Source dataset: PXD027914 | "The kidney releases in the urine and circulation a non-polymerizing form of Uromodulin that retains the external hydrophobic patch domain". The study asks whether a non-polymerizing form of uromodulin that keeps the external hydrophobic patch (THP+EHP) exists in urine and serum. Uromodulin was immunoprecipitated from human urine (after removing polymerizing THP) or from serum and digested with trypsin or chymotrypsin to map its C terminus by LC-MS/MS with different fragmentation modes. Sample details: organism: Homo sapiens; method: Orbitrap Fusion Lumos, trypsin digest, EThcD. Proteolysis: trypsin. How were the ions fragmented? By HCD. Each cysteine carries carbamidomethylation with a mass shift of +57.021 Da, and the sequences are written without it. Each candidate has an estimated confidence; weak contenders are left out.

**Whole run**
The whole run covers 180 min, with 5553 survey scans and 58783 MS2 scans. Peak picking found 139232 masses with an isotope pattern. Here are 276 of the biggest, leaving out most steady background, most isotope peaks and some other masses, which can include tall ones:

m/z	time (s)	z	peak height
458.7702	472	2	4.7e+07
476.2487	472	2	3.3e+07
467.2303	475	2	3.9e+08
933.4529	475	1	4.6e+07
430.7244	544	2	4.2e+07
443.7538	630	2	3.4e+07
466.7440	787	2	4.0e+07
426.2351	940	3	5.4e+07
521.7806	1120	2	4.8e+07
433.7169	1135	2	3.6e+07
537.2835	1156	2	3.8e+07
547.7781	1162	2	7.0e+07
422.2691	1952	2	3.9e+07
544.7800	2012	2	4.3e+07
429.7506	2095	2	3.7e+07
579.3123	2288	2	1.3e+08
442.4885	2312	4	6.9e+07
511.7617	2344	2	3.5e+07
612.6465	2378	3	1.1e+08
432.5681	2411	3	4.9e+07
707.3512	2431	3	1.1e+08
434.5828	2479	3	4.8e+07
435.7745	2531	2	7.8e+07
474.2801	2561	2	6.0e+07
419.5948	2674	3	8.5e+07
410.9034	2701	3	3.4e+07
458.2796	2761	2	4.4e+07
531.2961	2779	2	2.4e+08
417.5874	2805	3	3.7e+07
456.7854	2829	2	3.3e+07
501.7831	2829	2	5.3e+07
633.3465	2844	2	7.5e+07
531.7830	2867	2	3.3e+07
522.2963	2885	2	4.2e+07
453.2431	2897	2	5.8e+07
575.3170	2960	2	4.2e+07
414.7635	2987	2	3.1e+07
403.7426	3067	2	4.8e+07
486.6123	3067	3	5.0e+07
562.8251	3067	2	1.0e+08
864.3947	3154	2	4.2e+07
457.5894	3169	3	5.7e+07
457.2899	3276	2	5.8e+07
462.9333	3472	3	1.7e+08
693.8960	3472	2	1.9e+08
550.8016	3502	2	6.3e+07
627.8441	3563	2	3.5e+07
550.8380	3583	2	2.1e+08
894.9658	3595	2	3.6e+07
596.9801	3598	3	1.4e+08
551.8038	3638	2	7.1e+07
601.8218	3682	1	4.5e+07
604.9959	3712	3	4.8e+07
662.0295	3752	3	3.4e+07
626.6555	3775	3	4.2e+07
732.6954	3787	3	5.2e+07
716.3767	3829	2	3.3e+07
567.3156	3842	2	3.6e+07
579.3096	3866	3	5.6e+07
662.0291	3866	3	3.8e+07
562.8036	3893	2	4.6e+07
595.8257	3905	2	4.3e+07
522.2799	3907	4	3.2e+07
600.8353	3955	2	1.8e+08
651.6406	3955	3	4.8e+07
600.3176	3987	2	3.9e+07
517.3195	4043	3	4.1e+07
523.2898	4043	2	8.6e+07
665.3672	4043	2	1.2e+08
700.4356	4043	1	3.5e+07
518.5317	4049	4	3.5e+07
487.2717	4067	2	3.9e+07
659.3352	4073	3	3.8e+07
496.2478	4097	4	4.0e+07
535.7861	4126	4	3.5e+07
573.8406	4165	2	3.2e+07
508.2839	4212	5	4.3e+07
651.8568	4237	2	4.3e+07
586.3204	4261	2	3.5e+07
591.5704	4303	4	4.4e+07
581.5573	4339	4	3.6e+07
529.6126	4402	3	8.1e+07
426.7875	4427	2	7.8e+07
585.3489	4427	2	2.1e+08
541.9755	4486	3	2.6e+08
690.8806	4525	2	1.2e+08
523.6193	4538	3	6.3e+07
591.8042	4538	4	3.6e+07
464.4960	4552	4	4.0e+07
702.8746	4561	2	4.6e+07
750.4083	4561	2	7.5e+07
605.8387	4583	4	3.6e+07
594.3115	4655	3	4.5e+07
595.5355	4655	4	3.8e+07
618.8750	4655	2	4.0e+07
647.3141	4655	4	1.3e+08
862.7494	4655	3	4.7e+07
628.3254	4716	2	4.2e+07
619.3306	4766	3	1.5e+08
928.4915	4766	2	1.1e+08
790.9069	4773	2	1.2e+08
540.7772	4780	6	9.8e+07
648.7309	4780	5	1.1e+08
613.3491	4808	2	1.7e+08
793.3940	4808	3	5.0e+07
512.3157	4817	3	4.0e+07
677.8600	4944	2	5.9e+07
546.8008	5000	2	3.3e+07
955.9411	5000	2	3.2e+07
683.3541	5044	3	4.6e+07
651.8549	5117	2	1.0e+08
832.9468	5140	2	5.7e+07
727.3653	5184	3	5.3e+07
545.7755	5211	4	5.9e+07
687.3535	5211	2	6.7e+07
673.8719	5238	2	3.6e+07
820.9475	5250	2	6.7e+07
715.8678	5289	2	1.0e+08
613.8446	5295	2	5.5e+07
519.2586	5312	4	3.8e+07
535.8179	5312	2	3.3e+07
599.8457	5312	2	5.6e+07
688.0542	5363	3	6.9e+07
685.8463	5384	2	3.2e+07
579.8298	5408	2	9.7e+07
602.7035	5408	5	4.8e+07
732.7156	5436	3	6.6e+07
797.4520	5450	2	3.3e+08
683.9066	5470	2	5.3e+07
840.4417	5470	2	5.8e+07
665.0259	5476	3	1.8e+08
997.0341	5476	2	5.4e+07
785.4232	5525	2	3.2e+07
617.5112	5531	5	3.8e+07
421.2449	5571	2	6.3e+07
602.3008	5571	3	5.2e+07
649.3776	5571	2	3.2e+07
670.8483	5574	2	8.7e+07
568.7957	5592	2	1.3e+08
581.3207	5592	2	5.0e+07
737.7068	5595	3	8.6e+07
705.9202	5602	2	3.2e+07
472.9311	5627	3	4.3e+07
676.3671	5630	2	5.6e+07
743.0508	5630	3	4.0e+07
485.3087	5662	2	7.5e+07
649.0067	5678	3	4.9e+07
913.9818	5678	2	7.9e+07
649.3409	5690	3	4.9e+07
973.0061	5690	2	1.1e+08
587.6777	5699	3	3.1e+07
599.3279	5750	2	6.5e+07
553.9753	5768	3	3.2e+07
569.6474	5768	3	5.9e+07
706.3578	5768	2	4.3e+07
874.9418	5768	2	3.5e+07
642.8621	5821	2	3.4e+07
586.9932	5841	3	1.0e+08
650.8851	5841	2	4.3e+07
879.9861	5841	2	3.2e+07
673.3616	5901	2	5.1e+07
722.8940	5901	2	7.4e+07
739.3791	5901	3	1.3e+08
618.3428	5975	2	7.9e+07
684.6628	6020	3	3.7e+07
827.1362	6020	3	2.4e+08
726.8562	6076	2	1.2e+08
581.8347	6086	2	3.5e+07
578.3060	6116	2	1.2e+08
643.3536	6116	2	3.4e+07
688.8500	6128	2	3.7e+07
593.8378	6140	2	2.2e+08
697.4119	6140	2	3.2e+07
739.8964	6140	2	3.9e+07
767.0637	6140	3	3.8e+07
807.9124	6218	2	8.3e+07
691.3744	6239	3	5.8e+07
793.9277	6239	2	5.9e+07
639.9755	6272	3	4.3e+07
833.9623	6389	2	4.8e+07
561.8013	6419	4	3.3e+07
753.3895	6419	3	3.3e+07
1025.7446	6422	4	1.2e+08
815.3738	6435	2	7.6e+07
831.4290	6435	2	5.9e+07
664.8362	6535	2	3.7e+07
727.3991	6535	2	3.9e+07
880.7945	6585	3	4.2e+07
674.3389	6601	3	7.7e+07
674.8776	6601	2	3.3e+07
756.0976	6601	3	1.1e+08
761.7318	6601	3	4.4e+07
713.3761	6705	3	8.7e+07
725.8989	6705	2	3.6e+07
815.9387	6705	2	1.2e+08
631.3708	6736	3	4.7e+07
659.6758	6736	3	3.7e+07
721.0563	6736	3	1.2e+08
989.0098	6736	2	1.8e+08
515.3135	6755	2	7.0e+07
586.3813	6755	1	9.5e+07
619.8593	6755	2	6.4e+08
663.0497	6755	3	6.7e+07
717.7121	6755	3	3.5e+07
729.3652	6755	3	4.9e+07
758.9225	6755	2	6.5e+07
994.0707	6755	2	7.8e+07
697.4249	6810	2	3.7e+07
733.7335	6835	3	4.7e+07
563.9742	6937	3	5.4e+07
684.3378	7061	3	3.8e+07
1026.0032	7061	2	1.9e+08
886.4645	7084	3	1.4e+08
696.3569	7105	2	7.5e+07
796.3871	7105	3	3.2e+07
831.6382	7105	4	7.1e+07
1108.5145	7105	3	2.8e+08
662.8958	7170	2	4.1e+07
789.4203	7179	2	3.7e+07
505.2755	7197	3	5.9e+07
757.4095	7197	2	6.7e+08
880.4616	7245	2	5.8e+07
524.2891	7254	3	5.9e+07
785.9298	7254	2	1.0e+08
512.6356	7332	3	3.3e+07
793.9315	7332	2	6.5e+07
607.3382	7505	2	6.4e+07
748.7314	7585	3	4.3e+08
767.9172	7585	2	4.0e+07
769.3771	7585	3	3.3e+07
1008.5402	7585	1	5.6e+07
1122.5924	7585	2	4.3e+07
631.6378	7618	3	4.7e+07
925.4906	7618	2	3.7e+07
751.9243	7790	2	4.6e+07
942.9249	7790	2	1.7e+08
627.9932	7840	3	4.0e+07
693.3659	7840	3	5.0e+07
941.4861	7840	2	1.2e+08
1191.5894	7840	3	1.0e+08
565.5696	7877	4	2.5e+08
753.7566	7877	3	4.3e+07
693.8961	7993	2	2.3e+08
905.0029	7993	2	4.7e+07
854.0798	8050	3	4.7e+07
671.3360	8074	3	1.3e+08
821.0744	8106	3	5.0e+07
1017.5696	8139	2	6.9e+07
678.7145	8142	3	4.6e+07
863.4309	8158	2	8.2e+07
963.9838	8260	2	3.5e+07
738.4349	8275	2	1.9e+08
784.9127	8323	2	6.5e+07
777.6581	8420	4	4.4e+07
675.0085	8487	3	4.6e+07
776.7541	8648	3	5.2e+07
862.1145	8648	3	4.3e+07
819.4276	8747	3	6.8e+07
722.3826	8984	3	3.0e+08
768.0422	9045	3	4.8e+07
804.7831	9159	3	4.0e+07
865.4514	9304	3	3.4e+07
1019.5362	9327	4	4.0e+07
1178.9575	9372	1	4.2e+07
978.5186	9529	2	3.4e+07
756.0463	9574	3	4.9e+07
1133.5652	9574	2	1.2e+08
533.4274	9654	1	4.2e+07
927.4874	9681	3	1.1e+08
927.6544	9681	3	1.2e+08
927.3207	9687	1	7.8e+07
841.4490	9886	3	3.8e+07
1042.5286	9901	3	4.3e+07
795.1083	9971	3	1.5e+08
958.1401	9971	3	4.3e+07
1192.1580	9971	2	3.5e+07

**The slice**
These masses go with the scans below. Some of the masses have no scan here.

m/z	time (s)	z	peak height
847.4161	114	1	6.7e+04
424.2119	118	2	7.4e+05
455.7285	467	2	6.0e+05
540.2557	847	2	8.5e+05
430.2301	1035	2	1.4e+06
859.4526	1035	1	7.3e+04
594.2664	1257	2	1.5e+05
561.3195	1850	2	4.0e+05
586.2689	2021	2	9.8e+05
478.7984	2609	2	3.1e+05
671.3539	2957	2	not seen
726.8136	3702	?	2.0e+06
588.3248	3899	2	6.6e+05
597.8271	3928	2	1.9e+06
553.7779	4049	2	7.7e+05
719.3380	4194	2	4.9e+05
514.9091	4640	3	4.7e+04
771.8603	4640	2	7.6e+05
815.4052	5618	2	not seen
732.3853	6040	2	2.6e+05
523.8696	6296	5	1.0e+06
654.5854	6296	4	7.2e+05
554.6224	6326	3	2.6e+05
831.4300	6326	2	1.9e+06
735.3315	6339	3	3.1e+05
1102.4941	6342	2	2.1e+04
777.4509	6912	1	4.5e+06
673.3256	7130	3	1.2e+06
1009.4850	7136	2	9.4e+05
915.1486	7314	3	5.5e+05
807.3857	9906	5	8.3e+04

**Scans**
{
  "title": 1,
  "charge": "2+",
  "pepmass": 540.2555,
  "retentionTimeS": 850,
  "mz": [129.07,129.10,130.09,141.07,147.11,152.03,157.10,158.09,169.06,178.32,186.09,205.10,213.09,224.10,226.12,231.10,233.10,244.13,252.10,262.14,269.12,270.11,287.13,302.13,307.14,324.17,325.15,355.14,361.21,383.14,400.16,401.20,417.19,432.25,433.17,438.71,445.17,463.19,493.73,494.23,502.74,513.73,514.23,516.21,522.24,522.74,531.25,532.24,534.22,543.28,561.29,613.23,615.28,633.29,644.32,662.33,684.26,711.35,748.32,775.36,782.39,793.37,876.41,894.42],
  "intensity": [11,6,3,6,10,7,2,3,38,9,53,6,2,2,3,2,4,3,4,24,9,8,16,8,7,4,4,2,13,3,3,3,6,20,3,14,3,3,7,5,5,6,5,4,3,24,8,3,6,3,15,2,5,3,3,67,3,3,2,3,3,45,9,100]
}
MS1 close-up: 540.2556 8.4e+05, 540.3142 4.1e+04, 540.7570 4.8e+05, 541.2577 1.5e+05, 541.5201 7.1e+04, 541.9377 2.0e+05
Peptide candidates:
#1 GQTMTEAVDK - 99%
Matched peaks:
y8: 894.42
y6: 662.33
b2: 186.09
y7: 793.37
b2-17: 169.06
y2: 262.14
y4: 432.25
b3: 287.13
y5: 561.29
y8-18^2: 438.71
y3: 361.21
y1: 147.11
y8-18: 876.41
b3-18: 269.12
b3-17: 270.11
parent-18^2: 531.25
internal-TEA: 302.13
internal-TM-28: 205.10
y1-18: 129.10
y9-18^2: 502.74
internal-TM: 233.10
y1-17: 130.09
internal-MTEA: 433.17
internal-TEAV: 401.20
y5-18: 543.28
internal-TMTE: 463.19
y6-18: 644.32
a2: 158.09
y7-18: 775.36
b4-18: 400.16
y2-18: 244.13
internal-TE-18: 213.09
internal-TE: 231.10

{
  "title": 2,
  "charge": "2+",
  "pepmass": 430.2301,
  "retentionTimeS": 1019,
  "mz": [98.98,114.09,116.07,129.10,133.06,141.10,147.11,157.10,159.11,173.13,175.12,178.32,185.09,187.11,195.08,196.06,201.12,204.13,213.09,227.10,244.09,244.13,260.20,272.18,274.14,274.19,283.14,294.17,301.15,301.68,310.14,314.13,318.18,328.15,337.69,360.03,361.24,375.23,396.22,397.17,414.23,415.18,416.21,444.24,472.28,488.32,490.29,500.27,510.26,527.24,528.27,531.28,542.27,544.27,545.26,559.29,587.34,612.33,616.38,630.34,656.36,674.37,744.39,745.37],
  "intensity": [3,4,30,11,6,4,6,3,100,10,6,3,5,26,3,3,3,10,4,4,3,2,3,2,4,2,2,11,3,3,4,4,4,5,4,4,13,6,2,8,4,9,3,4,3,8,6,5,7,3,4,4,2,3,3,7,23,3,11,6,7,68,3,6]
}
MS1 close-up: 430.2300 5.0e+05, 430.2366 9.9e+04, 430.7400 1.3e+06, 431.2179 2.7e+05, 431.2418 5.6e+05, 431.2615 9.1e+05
Peptide candidates:
#1 SLKDSVNP - 90%
Matched peaks:
y1: 116.07
a2: 173.13
b6: 630.34
b4: 444.24
b5: 531.28
y2-17: 213.09
y4: 416.21
b7: 744.39
b2: 201.12
b6-18: 612.33
Another precursor seems to contribute: SVSPETLK (2+, m/z 430.74): y1 147.11, b2 187.11, y2 260.20, b3 274.14, y3 361.24, y4 490.29, y5 587.34, y6 674.37

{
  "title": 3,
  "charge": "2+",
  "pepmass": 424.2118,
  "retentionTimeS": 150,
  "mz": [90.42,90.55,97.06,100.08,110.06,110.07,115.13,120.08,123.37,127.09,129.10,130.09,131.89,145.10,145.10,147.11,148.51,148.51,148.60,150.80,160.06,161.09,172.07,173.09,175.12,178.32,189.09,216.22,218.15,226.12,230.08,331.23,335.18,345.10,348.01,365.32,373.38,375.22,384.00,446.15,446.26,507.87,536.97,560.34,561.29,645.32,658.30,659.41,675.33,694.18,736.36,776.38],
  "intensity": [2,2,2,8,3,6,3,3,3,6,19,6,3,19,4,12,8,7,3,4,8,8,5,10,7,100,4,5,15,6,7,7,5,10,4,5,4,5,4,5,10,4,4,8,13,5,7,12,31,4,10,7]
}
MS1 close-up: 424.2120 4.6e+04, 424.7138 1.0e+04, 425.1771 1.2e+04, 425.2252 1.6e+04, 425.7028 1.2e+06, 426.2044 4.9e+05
Peptide candidates:
#1 ATNDDIAK - 99%
Matched peaks:
y6: 675.33
y1-18: 129.10
a2: 145.10
y2: 218.15
y5: 561.29
y1: 147.11
internal-NDD: 345.10
b2: 173.09
y4: 446.26
y7: 776.38
y3: 331.23
y6-17: 658.30
y1-17: 130.09
internal-TNDD: 446.15

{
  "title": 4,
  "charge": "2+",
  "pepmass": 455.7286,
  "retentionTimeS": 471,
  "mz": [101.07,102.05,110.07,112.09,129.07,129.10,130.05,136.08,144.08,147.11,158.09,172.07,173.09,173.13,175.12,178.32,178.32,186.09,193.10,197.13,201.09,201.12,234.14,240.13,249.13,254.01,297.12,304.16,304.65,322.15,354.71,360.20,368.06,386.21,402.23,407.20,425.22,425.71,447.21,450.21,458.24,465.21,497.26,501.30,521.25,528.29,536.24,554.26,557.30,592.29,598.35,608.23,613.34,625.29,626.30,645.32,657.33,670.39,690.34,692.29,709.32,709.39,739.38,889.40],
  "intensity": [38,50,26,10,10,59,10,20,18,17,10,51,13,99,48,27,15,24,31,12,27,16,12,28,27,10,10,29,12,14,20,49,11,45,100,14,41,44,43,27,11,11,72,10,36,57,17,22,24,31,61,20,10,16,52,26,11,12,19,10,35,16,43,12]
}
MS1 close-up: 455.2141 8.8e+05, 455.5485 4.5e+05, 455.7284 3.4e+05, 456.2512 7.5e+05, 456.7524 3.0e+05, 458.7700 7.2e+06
Peptide candidates:
#1 [Carbamyl]-QLEHGQR - 90%
Matched peaks:
y4: 497.26
y5: 626.30
b1: 172.07
imm(E): 102.05
y3: 360.20
y1: 175.12
y6: 739.38
parent-17^2: 447.21
imm(Q): 101.07
y4^2: 249.13
imm(H): 110.07
a1: 144.08
imm(R-17): 112.09
y1-17: 158.09

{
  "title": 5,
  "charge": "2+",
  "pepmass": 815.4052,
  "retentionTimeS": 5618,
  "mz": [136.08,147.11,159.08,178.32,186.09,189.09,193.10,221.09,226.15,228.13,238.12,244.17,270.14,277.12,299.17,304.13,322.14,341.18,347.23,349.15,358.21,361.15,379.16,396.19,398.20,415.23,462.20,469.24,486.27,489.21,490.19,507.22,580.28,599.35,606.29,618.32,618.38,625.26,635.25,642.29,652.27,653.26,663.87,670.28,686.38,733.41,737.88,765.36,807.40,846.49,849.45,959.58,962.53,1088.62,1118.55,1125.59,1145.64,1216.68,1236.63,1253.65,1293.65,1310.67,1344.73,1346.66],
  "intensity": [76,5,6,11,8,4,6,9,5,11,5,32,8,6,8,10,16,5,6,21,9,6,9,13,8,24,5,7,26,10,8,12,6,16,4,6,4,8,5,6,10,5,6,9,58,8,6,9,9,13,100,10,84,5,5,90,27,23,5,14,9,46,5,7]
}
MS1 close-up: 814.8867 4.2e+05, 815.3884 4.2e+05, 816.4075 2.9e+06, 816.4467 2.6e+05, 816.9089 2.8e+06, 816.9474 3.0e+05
Peptide candidates: no confident match

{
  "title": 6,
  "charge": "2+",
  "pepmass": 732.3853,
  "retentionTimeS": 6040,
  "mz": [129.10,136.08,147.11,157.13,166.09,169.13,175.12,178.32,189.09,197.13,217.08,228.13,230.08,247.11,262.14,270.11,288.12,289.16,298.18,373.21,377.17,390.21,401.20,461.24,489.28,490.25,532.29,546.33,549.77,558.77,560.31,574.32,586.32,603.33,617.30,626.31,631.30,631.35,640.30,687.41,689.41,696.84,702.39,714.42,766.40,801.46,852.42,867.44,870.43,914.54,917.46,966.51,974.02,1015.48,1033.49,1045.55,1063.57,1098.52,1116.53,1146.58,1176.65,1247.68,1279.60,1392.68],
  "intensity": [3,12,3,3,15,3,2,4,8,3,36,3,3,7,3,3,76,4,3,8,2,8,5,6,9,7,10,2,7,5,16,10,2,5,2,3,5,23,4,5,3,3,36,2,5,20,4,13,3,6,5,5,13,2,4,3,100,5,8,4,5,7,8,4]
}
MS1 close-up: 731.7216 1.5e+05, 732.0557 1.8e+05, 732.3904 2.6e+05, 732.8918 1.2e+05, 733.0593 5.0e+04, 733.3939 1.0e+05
Peptide candidates:
#1 SEALPVTYIIDDK - 99%
Matched peaks:
y9: 1063.57
b3: 288.12
b2: 217.08
y7: 867.44
imm(Y): 136.08
y9^2: 532.29
internal-PVTYI: 574.32
a2: 189.09
a4: 373.21
y11: 1247.68
y4: 490.25
internal-PVTY: 461.24
y8: 966.51
y6: 766.40
y5: 603.33
b4: 401.20
internal-PVTYII: 687.41
y10: 1176.65
internal-PV: 197.13
y2: 262.14
y9-18: 1045.55
internal-PV-28: 169.13
internal-PVT: 298.18
y1-18: 129.10
b3-18: 270.11
y1: 147.11
y3: 377.17
Another precursor seems to contribute: VM[Oxidation]PDRIETGTYLVAAAVTGGR (3+, m/z 731.72): y1 175.12, b2 247.11, y3 289.16, y4 390.21, y5 489.28, y6 560.31, y7 631.35, y8 702.39, y9 801.46, y10 914.54, b9 1015.48, b10 1116.53, b11 1279.60, b12 1392.68

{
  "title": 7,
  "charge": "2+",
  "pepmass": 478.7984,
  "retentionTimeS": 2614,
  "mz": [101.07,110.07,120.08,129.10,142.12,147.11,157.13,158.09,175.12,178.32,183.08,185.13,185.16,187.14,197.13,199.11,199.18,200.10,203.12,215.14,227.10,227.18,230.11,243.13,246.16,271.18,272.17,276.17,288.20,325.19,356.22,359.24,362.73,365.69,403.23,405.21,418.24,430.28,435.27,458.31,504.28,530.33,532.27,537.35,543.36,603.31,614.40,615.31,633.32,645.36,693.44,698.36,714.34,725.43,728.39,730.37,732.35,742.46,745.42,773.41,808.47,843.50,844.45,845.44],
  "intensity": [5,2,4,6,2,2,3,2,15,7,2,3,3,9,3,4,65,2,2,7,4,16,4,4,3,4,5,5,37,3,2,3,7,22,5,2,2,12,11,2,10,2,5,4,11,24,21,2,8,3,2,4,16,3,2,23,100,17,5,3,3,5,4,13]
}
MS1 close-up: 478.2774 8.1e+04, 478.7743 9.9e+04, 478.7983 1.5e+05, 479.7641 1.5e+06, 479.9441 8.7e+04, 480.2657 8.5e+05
Peptide candidates:
#1 LTQAIALAR - 99%
Matched peaks:
y6: 614.40
y7: 742.46
y1: 175.12
y4: 430.28
y5: 543.36
a2: 187.14
b2: 215.14
y8: 843.50
imm(Q): 101.07
y3: 359.24
y7-17: 725.43
b3-18: 325.19
b2-18: 197.13
y2: 246.16
y1-17: 158.09

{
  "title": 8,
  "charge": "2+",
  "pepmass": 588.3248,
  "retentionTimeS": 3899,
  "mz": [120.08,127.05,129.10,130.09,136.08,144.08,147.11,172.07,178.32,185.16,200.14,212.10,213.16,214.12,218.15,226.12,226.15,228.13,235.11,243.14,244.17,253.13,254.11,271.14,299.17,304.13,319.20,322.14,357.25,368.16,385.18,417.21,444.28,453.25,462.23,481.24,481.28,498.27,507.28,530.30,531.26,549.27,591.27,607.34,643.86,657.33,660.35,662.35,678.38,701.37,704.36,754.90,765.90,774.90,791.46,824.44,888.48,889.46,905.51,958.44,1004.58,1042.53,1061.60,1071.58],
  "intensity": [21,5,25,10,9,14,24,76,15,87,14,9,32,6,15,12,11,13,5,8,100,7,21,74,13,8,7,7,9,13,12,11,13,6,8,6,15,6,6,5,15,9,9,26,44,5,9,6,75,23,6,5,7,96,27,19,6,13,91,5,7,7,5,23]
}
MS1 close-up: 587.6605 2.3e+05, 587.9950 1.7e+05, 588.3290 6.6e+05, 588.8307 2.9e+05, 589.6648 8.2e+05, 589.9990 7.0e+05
Peptide candidates:
#1 NGVNIAYSIPK - 99%
Matched peaks:
y2: 244.17
y8: 905.51
b2: 172.07
y6: 678.38
b3: 271.14
y7: 791.46
y5: 607.34
y1-18: 129.10
y1: 147.11
b3-17: 254.11
internal-NI-28: 200.14
a2: 144.08
y4: 444.28
b4-17: 368.16
internal-NI: 228.13
internal-NIA: 299.17
b4: 385.18
y2-18: 226.15
y1-17: 130.09
imm(Y): 136.08
y3: 357.25
a3: 243.14
internal-NIAY: 462.23
internal-AYS-18: 304.13
y9: 1004.58
internal-AYS: 322.14
b3-18: 253.13
b5: 498.27
b5-17: 481.24
internal-VN: 214.12
y8-17: 888.48
internal-AY: 235.11
y10: 1061.60

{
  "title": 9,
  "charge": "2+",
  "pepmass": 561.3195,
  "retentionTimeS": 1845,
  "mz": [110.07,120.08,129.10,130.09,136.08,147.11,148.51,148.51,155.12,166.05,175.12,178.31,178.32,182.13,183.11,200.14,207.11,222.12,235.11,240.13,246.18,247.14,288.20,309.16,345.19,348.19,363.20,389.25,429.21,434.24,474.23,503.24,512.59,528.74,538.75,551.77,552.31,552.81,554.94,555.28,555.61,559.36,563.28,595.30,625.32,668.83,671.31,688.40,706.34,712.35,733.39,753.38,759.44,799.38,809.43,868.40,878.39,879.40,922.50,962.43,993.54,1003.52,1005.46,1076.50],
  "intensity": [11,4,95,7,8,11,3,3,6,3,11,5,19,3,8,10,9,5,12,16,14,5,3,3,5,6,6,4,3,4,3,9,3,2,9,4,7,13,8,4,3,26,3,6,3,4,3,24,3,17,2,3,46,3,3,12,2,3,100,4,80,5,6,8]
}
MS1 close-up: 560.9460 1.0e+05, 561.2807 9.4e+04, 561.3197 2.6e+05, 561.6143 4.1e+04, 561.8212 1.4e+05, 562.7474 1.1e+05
Peptide candidates:
#1 KAYAEGLTLR - 99%
Matched peaks:
y8: 922.50
y9: 993.54
y7: 759.44
y5: 559.36
y6: 688.40
parent-17^2: 552.81
internal-AY: 235.11
y1: 175.12
b2: 200.14
internal-AY-28: 207.11
imm(Y): 136.08
b2-17: 183.11
parent-18^2: 552.31
b3: 363.20
b3-18: 345.19
b4: 434.24
y3: 389.25
b5: 563.28
y2: 288.20
b2-18: 182.13
b7: 733.39

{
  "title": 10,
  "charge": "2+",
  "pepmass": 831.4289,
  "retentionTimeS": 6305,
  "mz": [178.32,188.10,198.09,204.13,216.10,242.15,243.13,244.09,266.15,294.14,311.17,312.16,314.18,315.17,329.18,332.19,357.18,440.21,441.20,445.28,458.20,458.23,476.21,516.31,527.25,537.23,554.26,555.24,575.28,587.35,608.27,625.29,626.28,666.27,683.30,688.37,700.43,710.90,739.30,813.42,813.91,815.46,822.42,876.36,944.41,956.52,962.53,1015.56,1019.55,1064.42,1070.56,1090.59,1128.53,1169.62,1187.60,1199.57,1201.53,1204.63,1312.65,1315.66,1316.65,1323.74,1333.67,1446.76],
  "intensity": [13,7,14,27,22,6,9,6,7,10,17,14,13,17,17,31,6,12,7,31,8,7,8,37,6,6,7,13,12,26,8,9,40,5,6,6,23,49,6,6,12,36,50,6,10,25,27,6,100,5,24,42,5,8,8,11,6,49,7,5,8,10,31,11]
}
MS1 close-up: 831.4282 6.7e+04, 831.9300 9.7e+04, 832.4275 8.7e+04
Peptide candidates:
#1 QSLENAGFDLAALQGK - 99%
Matched peaks:
y10: 1019.55
parent-18^2: 822.42
y12: 1204.63
y11: 1090.59
b6-17: 626.28
y5: 516.31
y8: 815.46
y3: 332.19
y4: 445.28
y13: 1333.67
y9: 962.53
y2: 204.13
y6: 587.35
y7: 700.43
b2: 216.10
b3: 329.18
b3-18: 311.17
y3-17: 315.17
b3-17: 312.16
b2-18: 198.09
y3-18: 314.18
b5-17: 555.24
b4-18: 440.21
y14: 1446.76
b12-18: 1199.57
b9-18: 944.41
internal-LE: 243.13
b6-18: 625.29
y12-17: 1187.60
y13-17: 1316.65
b4-17: 441.20
b5-18: 554.26
a2: 188.10
b13-18: 1312.65
b4: 458.23
internal-LEN: 357.18
internal-EN: 244.09
b7-17: 683.30
internal-LQ: 242.15
b11-18: 1128.53
y13-18: 1315.66

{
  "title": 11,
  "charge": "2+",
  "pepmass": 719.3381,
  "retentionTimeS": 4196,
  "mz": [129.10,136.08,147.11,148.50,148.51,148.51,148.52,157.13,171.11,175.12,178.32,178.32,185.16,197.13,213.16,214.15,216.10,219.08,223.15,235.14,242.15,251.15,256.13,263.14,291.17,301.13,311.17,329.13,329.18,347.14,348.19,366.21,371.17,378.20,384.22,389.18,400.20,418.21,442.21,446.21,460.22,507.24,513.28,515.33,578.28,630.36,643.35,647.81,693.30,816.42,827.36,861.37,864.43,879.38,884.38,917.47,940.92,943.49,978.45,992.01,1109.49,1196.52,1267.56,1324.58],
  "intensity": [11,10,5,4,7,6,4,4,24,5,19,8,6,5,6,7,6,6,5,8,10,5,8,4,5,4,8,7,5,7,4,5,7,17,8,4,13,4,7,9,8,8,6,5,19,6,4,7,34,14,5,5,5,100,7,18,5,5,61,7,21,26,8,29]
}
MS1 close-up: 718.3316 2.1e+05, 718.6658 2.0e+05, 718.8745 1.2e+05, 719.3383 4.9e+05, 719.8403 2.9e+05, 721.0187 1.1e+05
Peptide candidates:
#1 IGASMVWDAESSGK - 99%
Matched peaks:
y8: 879.38
y9: 978.45
y7: 693.30
y13: 1324.58
y11: 1196.52
b2: 171.11
y10: 1109.49
y6: 578.28
y4: 378.20
y1-18: 129.10
b3: 242.15
b4-18: 311.17
b5: 460.22
y5: 507.24
y12: 1267.56
internal-GASM: 347.14
b5-18: 442.21
a3: 214.15
internal-GAS: 216.10
internal-SM: 219.08
b4: 329.18
y8-18: 861.37
y1: 147.11
y3: 291.17
internal-ASMV: 389.18
Another precursor seems to contribute: VYHIVYNPPKVEGKDDVTGEDLVQR (4+, m/z 718.37): y1 175.12, b2 263.14, b3 400.20, b4 513.28, y4 515.33, y5 630.36, y7 816.42, y8 917.47

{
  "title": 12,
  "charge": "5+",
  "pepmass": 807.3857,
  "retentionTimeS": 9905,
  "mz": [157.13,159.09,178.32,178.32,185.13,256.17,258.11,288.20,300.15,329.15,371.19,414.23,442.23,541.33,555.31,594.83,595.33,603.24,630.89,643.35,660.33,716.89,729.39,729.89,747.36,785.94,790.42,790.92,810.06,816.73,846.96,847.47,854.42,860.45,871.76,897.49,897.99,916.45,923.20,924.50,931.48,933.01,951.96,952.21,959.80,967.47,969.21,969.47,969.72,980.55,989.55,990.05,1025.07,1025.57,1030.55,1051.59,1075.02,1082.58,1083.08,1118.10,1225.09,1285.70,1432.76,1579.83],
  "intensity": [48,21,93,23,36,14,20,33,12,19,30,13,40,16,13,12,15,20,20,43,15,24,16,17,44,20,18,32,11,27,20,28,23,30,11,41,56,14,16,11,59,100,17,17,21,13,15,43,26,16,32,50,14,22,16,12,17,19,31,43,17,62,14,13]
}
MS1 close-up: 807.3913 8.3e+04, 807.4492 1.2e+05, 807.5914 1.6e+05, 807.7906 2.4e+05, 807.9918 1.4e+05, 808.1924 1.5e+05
Peptide candidates:
#1 MQDLDPVETQEWLDALESVLDKEGEDRAHYLMTR - 60%
Matched peaks:
y21^3: 816.73
y22^3: 854.42
imm(W): 159.09
b5: 603.24
y18^2: 1075.02
y23^3: 916.45

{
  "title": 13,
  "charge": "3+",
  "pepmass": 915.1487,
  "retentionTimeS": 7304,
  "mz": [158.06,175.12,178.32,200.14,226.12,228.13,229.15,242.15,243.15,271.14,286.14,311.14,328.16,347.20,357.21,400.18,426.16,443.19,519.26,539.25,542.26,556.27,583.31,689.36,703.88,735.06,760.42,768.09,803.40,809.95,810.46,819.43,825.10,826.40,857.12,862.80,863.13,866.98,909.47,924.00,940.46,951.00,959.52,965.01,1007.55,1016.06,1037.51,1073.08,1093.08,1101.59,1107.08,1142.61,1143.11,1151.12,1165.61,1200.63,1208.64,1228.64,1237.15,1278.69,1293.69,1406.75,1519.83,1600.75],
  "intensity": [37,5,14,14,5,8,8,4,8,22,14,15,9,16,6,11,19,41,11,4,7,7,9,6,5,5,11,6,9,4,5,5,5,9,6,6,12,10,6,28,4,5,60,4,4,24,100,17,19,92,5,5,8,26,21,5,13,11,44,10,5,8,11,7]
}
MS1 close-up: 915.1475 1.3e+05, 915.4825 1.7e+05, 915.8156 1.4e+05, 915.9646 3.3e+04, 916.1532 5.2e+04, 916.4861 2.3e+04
Peptide candidates:
#1 [Carbamyl]-NIGDVGNLANNVLQLKPHNAGVDTAR - 90%
Matched peaks:
y10: 1037.51
y21^2: 1101.59
y18^2: 959.52
y24^2: 1237.15
b4: 443.19
b1: 158.06
y17^2: 924.00
y22^2: 1151.12
y19^2: 1016.06
b2: 271.14
y11: 1165.61
y21-17^2: 1093.08
b4-17: 426.16
y20^2: 1073.08
y3: 347.20
b3-17: 311.14
internal-IGD: 286.14
internal-NL-28: 200.14
y23^2: 1208.64
y25^3+i: 863.13
y10^2: 519.26
y14^2: 760.42
y24-17^2: 1228.64
y14: 1519.83
y12: 1278.69
y16^2: 866.98
y11^2: 583.31
b3: 328.16
b8: 826.40
y8: 803.40
internal-NL: 228.13
y13: 1406.75
y22-17^2+i: 1143.11
a2: 243.15
b5: 542.26
y7: 689.36
y25^3: 862.80
parent-17^3: 909.47
y13^2: 703.88
y18-17^2: 951.00
y1: 175.12
y25^2: 1293.69
y22-17^2: 1142.61
y15^2+i: 810.46
y24^3: 825.10
y15^2: 809.95
internal-LQ: 242.15
y19-17^2: 1007.55
y9: 940.46

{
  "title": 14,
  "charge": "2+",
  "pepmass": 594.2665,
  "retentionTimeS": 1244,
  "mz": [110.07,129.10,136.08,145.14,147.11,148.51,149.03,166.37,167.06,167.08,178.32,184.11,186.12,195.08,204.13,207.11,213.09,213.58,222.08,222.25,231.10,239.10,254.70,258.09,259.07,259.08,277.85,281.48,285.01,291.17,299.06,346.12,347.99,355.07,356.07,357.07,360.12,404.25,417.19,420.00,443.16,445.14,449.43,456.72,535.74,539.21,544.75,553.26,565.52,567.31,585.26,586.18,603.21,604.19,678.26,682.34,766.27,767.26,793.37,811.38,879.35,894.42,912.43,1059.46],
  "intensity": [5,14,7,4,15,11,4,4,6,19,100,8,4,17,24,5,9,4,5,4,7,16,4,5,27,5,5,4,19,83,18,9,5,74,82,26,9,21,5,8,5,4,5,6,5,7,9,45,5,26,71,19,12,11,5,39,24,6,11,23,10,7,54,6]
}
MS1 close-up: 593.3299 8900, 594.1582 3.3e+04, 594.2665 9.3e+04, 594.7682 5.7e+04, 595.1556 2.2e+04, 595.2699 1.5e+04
Peptide candidates:
#1 QM[Oxidation]TEDYISGK - 99%
Matched peaks:
y3: 291.17
parent-18^2: 585.26
y8: 912.43
y6: 682.34
b2-17: 259.07
y5: 567.31
y2: 204.13
b6-18: 766.27
y7: 811.38
y4: 404.25
y1: 147.11
y1-18: 129.10
b5-18: 603.21
b5-17: 604.19
y7-18: 793.37
b7-18: 879.35
internal-TED: 346.12
internal-TE-18: 213.09
b3-17: 360.12
internal-TE: 231.10
y8-18: 894.42
imm(Y): 136.08
b6-17: 767.26
y9: 1059.46
y8^2: 456.72
b2-18: 258.09
y2-18: 186.12

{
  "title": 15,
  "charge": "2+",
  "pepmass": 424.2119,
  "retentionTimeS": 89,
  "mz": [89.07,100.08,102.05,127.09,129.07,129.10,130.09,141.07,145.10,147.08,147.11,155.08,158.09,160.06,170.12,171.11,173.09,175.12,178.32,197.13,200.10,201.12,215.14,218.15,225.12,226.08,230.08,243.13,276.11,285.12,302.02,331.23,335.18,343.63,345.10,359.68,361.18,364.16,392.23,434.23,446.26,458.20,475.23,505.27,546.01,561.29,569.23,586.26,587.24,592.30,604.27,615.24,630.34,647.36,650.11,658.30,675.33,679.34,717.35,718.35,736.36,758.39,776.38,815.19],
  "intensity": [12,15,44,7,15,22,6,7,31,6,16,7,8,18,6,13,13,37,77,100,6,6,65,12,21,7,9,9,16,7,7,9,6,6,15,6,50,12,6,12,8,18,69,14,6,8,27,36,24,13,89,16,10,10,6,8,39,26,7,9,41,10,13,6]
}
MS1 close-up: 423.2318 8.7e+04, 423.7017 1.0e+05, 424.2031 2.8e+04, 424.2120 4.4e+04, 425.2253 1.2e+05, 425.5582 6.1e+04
The same precursor as scan 3. The peaks in common include that scan's b2, y1, y2, y3, y4, y5, y6 and y7.
Peptide candidates:
#1 ATNDDIAK - 90%
Matched peaks:
y6: 675.33
a2: 145.10
y1-18: 129.10
y1: 147.11
b2: 173.09
y7: 776.38
y2: 218.15
y3: 331.23
y6-17: 658.30
y5: 561.29
y4: 446.26
b2-18: 155.08
y2-17: 201.12
y1-17: 130.09

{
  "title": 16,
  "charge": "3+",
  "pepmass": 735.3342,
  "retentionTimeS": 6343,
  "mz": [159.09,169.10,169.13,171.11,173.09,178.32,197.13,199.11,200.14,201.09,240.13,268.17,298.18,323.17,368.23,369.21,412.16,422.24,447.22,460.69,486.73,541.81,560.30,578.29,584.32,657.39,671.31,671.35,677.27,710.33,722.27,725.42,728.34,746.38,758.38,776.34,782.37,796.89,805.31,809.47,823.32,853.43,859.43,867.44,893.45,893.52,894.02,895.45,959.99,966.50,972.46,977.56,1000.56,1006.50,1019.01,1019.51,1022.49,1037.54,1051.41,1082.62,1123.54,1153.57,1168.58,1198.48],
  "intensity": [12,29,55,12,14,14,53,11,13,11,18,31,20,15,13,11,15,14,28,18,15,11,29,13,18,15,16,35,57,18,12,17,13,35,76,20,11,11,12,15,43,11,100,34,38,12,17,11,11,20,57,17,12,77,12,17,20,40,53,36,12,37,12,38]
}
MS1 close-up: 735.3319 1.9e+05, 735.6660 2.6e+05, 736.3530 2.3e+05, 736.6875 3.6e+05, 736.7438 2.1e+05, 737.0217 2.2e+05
Peptide candidates:
#1 TPEGEHGDPMFFTSSYVFR - 99%
Matched peaks:
y7: 859.43
y8: 1006.50
y6: 758.38
b10: 1051.41
b8: 823.32
b11: 1198.48
y9: 1153.57
y5: 671.35
y4: 584.32
b9^2: 460.69
b8^2: 412.16
a2: 171.11
b8-18: 805.31
b2: 199.11

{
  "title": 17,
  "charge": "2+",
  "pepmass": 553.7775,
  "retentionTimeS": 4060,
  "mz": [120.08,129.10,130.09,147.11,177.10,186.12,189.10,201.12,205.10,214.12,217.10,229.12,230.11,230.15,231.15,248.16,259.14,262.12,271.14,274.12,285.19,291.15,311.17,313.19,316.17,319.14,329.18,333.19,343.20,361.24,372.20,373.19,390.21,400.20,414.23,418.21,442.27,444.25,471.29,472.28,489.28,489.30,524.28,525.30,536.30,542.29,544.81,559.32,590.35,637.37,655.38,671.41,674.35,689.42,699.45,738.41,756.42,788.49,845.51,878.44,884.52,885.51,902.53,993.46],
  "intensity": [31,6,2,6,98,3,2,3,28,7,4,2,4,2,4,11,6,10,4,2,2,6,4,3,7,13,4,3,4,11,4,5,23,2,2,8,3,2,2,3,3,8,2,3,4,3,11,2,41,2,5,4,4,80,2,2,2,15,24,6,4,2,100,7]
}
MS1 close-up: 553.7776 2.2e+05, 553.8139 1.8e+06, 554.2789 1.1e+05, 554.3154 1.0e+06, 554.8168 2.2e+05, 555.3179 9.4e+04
Peptide candidates:
#1 IDGFDEAALR - 70%
#2 LDGFDEAALR - 10%
#3 IDDAMAELTK - 5%
Matched peaks (first sequence):
imm(F): 120.08
y9: 993.46
y8: 878.44
y6: 674.35
y5-17: 542.29
a2: 201.12
y5: 559.32
b2: 229.12
Another precursor seems to contribute: GFGGVVTQLTK (2+, m/z 553.81): y1 147.11, b2 205.10, y2 248.16, b3 262.12, b4 319.14, y3 361.24, b5 418.21, y4 489.30, y5 590.35, y6 689.42, y7 788.49, y8 845.51, y9 902.53

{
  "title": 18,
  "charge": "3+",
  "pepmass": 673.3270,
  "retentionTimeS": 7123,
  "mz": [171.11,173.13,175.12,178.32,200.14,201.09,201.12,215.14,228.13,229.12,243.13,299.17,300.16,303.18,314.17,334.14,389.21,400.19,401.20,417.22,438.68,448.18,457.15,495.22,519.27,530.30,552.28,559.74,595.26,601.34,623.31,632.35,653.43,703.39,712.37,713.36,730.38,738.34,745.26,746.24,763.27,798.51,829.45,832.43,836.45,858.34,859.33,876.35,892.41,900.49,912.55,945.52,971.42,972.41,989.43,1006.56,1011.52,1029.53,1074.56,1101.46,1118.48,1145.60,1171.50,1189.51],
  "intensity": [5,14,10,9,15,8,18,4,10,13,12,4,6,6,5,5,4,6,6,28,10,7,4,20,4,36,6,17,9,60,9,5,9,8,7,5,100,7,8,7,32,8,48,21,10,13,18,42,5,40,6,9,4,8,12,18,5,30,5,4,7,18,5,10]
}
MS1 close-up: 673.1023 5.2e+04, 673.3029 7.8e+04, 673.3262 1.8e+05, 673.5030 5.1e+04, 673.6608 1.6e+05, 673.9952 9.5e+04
Peptide candidates:
#1 QANCSSDLLEAVEAINQR - 99%
Matched peaks:
y6: 730.38
y5: 601.34
y7: 829.45
b8: 876.35
y8: 900.49
y4: 530.30
b7: 763.27
y9: 1029.53
y3: 417.22
internal-DL-28: 201.12
b8-17: 859.33
internal-IN-28: 200.14
internal-DL: 229.12
b8-18: 858.34
internal-LE: 243.13
b9: 989.43
y1: 175.12
b11: 1189.51
internal-IN: 228.13
b9-17: 972.41
b7-18: 745.26
internal-EA: 201.09
b10: 1118.48
y6-18: 712.37
b7-17: 746.24
y3-17: 400.19
internal-EAV: 300.16
y2: 303.18
internal-LEA: 314.17
internal-AV: 171.11
b11-18: 1171.50
y6-17: 713.36
y9-18: 1011.52
b4-17: 457.15
b9-18: 971.42
internal-AIN: 299.17
b10-17: 1101.46
internal-LE-28: 215.14

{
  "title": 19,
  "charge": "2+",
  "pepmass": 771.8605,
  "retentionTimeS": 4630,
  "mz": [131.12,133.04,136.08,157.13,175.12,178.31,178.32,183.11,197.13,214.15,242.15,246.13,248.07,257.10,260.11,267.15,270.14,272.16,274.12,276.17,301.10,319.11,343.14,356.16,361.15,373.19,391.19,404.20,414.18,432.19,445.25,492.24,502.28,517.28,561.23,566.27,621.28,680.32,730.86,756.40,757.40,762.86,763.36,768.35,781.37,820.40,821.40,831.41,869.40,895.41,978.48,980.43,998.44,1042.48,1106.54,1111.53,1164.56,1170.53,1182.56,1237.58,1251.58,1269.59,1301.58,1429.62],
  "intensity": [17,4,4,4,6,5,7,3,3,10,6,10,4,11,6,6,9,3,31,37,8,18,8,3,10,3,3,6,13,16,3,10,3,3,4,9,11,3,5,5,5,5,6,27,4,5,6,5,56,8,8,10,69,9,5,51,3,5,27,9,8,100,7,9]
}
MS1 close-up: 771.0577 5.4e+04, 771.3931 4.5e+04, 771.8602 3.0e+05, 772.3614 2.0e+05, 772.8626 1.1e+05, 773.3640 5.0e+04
Peptide candidates:
#1 ICSALETFETDTR - 99%
Matched peaks:
y11: 1269.59
y8: 998.44
y7: 869.40
y9: 1111.53
y2: 276.17
b2: 274.12
y6: 768.35
y10: 1182.56
internal-CSA: 319.11
b4: 432.19
b4-18: 414.18
y5: 621.28
y8-18: 980.43
b3: 361.15
a2: 246.13
y4: 492.24
y12: 1429.62
b3-18: 343.14
internal-CSA-18: 301.10
y11-18: 1251.58
y1: 175.12
parent-18^2+i: 763.36
a4: 404.20
parent-18^2: 762.86
internal-CS: 248.07
imm(C(cam)): 133.04
internal-SAL: 272.16
y3: 391.19

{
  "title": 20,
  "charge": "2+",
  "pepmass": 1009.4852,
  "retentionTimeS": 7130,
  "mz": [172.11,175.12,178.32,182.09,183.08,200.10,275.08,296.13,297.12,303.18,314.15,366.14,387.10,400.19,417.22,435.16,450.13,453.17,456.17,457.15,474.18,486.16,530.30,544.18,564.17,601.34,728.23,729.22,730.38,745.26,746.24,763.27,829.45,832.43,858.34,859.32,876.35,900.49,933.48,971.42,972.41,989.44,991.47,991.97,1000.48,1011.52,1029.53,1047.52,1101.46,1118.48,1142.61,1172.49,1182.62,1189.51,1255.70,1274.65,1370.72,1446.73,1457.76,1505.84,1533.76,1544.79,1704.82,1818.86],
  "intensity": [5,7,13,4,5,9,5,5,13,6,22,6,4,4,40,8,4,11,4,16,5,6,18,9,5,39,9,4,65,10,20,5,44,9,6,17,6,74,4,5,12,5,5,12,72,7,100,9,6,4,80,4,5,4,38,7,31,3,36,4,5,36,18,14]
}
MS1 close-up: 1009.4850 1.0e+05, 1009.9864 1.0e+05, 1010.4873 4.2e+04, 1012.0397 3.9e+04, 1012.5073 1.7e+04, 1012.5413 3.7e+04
Same neutral mass as scan 18, at another charge and at about the same time. The peaks in common include scan 18's y2, y3, y4, y5, y6, y7, y8 and y9.
Peptide candidates:
#1 QANCSSDLLEAVEAINQR - 99%
Matched peaks:
y9: 1029.53
y10: 1142.61
y8: 900.49
parent-18^2: 1000.48
y6: 730.38
y7: 829.45
y3: 417.22
y5: 601.34
y11: 1255.70
y13: 1457.76
y14: 1544.79
y12: 1370.72
b3: 314.15
b7-17: 746.24
y4: 530.30
y15: 1704.82
b8-17: 859.32
b4-17: 457.15
y16: 1818.86
b3-17: 297.12
b9-17: 972.41
b7-18: 745.26
b2: 200.10
b5-17: 544.18
y1: 175.12
y9-18: 1011.52
b8-18: 858.34
b8: 876.35
b10-17: 1101.46
y2: 303.18
b7: 763.27
internal-NC: 275.08
b9: 989.44
b2-17: 183.08
b4: 474.18
b9-18: 971.42
a2: 172.11
b3-18: 296.13
internal-CSSD: 450.13
b2-18: 182.09
b11: 1189.51
y3-17: 400.19
b10: 1118.48
b4-18: 456.17
b11-17: 1172.49

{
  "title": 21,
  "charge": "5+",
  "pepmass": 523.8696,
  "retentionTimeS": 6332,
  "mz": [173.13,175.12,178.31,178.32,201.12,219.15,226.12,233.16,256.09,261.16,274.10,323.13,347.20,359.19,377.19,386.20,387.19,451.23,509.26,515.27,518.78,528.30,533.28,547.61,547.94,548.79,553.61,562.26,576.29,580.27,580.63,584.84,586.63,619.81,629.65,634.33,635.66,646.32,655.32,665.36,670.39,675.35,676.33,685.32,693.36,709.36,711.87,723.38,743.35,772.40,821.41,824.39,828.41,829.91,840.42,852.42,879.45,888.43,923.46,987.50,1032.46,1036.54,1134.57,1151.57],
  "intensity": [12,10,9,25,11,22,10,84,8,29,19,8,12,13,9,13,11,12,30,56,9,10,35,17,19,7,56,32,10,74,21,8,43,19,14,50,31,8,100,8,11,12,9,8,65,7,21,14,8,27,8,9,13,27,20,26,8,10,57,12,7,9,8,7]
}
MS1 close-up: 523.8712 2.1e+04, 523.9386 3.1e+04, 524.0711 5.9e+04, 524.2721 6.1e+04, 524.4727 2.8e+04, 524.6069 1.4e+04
Peptide candidates:
#1 EPNKELFVDWRPYLGHTWTAR - 99%
Matched peaks:
internal-LF-28: 233.16
b5-18: 580.27
b6-18: 693.36
y12^3: 515.27
y13^3: 553.61
y5: 634.33
y14^3: 586.63
y4: 533.28
y15^3: 635.66
internal-LF: 261.16
y13^2: 829.91
y12^2: 772.40
b7-18: 840.42
y6^2: 386.20
y7: 828.41
b4-18: 451.23
y3: 347.20
b4-18^2: 226.12
y1: 175.12
y6-18^2: 377.19
b3-18: 323.13
y14^2: 879.45

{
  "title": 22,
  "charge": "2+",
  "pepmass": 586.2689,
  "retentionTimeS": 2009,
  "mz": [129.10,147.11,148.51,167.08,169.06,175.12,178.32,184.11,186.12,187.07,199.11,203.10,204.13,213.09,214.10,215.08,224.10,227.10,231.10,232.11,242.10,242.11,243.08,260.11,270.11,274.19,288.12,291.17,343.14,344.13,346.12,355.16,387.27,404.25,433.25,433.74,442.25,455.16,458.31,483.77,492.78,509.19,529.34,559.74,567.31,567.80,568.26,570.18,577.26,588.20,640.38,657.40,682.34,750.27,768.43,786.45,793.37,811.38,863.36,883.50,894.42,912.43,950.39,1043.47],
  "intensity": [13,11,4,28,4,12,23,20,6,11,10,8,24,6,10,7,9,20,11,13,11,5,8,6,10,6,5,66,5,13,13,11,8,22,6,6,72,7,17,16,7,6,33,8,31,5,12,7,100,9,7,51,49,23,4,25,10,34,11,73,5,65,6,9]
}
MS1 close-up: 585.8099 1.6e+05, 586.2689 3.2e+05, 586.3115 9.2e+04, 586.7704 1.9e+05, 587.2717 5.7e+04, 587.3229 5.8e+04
Relative to scan 14, the neutral mass is about 16.00 Da lighter. The peaks in common include that scan's y1, y2, y3, y4, y5, y6, y7 and y8. Shifted by that mass: that scan's y9 to 1043.47.
Peptide candidates:
#1 QMTEDYISGK - 99%
Matched peaks:
parent-18^2: 577.26
y3: 291.17
y8: 912.43
y6: 682.34
y7: 811.38
y5: 567.31
y2: 204.13
b6-18: 750.27
y4: 404.25
y1-18: 129.10
b3-17: 344.13
internal-TED: 346.12
a2: 232.11
b2-18: 242.10
b7-18: 863.36
y1: 147.11
internal-TE: 231.10
y7-18: 793.37
y9: 1043.47
b5-17: 588.20
b2-17: 243.08
internal-TE-28: 203.10
b2: 260.11
y2-18: 186.12
b8-18: 950.39
internal-TEDY: 509.19
internal-TE-18: 213.09
y8-18: 894.42
b3-18: 343.14

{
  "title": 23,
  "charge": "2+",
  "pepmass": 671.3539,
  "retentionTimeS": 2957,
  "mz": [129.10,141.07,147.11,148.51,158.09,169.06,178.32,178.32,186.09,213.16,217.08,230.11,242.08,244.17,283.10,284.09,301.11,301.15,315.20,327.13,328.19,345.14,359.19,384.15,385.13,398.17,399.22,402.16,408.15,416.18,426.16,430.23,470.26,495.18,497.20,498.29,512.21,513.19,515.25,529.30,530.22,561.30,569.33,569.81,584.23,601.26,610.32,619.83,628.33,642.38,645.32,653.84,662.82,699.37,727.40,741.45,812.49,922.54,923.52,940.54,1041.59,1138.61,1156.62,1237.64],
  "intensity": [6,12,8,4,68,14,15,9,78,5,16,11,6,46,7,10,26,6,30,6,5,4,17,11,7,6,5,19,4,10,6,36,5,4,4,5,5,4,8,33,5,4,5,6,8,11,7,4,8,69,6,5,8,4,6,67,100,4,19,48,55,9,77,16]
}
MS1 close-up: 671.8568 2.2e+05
Peptide candidates:
#1 NADTQAVLVDAPK - 99%
Matched peaks:
y8: 812.49
b2: 186.09
y11: 1156.62
y6: 642.38
a2: 158.09
y7: 741.45
y10: 1041.59
y9: 940.54
y2: 244.17
y4: 430.23
y5: 529.30
y3: 315.20
b3: 301.11
y9-17: 923.52
b4: 402.16
internal-DT: 217.08
b2-17: 169.06
b4-18: 384.15
internal-TQ: 230.11
b6: 601.26
b3-17: 284.09
internal-ADTQ: 416.18
y11-18: 1138.61
b6-17: 584.23
y1: 147.11
b3-18: 283.10
b4-17: 385.13
y11-18^2: 569.81
y1-18: 129.10
internal-TQA: 301.15
internal-DTQ-18: 327.13
b5: 530.22
b5-18: 512.21
internal-VL: 213.16
internal-LVDA: 399.22
internal-LVD: 328.19
y9-18: 922.54
b5-17: 513.19
internal-DTQ: 345.14

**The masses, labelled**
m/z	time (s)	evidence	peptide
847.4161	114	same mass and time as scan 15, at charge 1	ATNDDIAK
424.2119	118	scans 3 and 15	ATNDDIAK
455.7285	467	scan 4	[Carbamyl]-QLEHGQR
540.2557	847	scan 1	GQTMTEAVDK
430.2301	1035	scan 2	SLKDSVNP
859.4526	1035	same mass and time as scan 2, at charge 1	SLKDSVNP
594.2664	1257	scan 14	QM[Oxidation]TEDYISGK
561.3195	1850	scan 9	KAYAEGLTLR
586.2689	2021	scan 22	QMTEDYISGK
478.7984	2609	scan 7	LTQAIALAR
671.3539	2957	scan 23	NADTQAVLVDAPK
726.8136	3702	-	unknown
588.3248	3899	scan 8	NGVNIAYSIPK
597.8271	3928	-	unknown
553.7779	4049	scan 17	IDGFDEAALR (uncertain)
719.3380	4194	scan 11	IGASMVWDAESSGK
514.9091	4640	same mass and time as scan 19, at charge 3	ICSALETFETDTR
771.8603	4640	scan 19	ICSALETFETDTR
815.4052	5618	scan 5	unknown
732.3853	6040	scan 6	SEALPVTYIIDDK
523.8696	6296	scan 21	EPNKELFVDWRPYLGHTWTAR
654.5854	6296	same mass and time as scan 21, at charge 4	EPNKELFVDWRPYLGHTWTAR
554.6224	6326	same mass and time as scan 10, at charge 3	QSLENAGFDLAALQGK
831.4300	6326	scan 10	QSLENAGFDLAALQGK
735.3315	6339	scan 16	TPEGEHGDPMFFTSSYVFR
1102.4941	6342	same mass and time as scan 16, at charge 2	TPEGEHGDPMFFTSSYVFR
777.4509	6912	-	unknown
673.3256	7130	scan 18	QANCSSDLLEAVEAINQR
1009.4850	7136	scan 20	QANCSSDLLEAVEAINQR
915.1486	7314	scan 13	[Carbamyl]-NIGDVGNLANNVLQLKPHNAGVDTAR
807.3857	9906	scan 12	MQDLDPVETQEWLDALESVLDKEGEDRAHYLMTR (uncertain)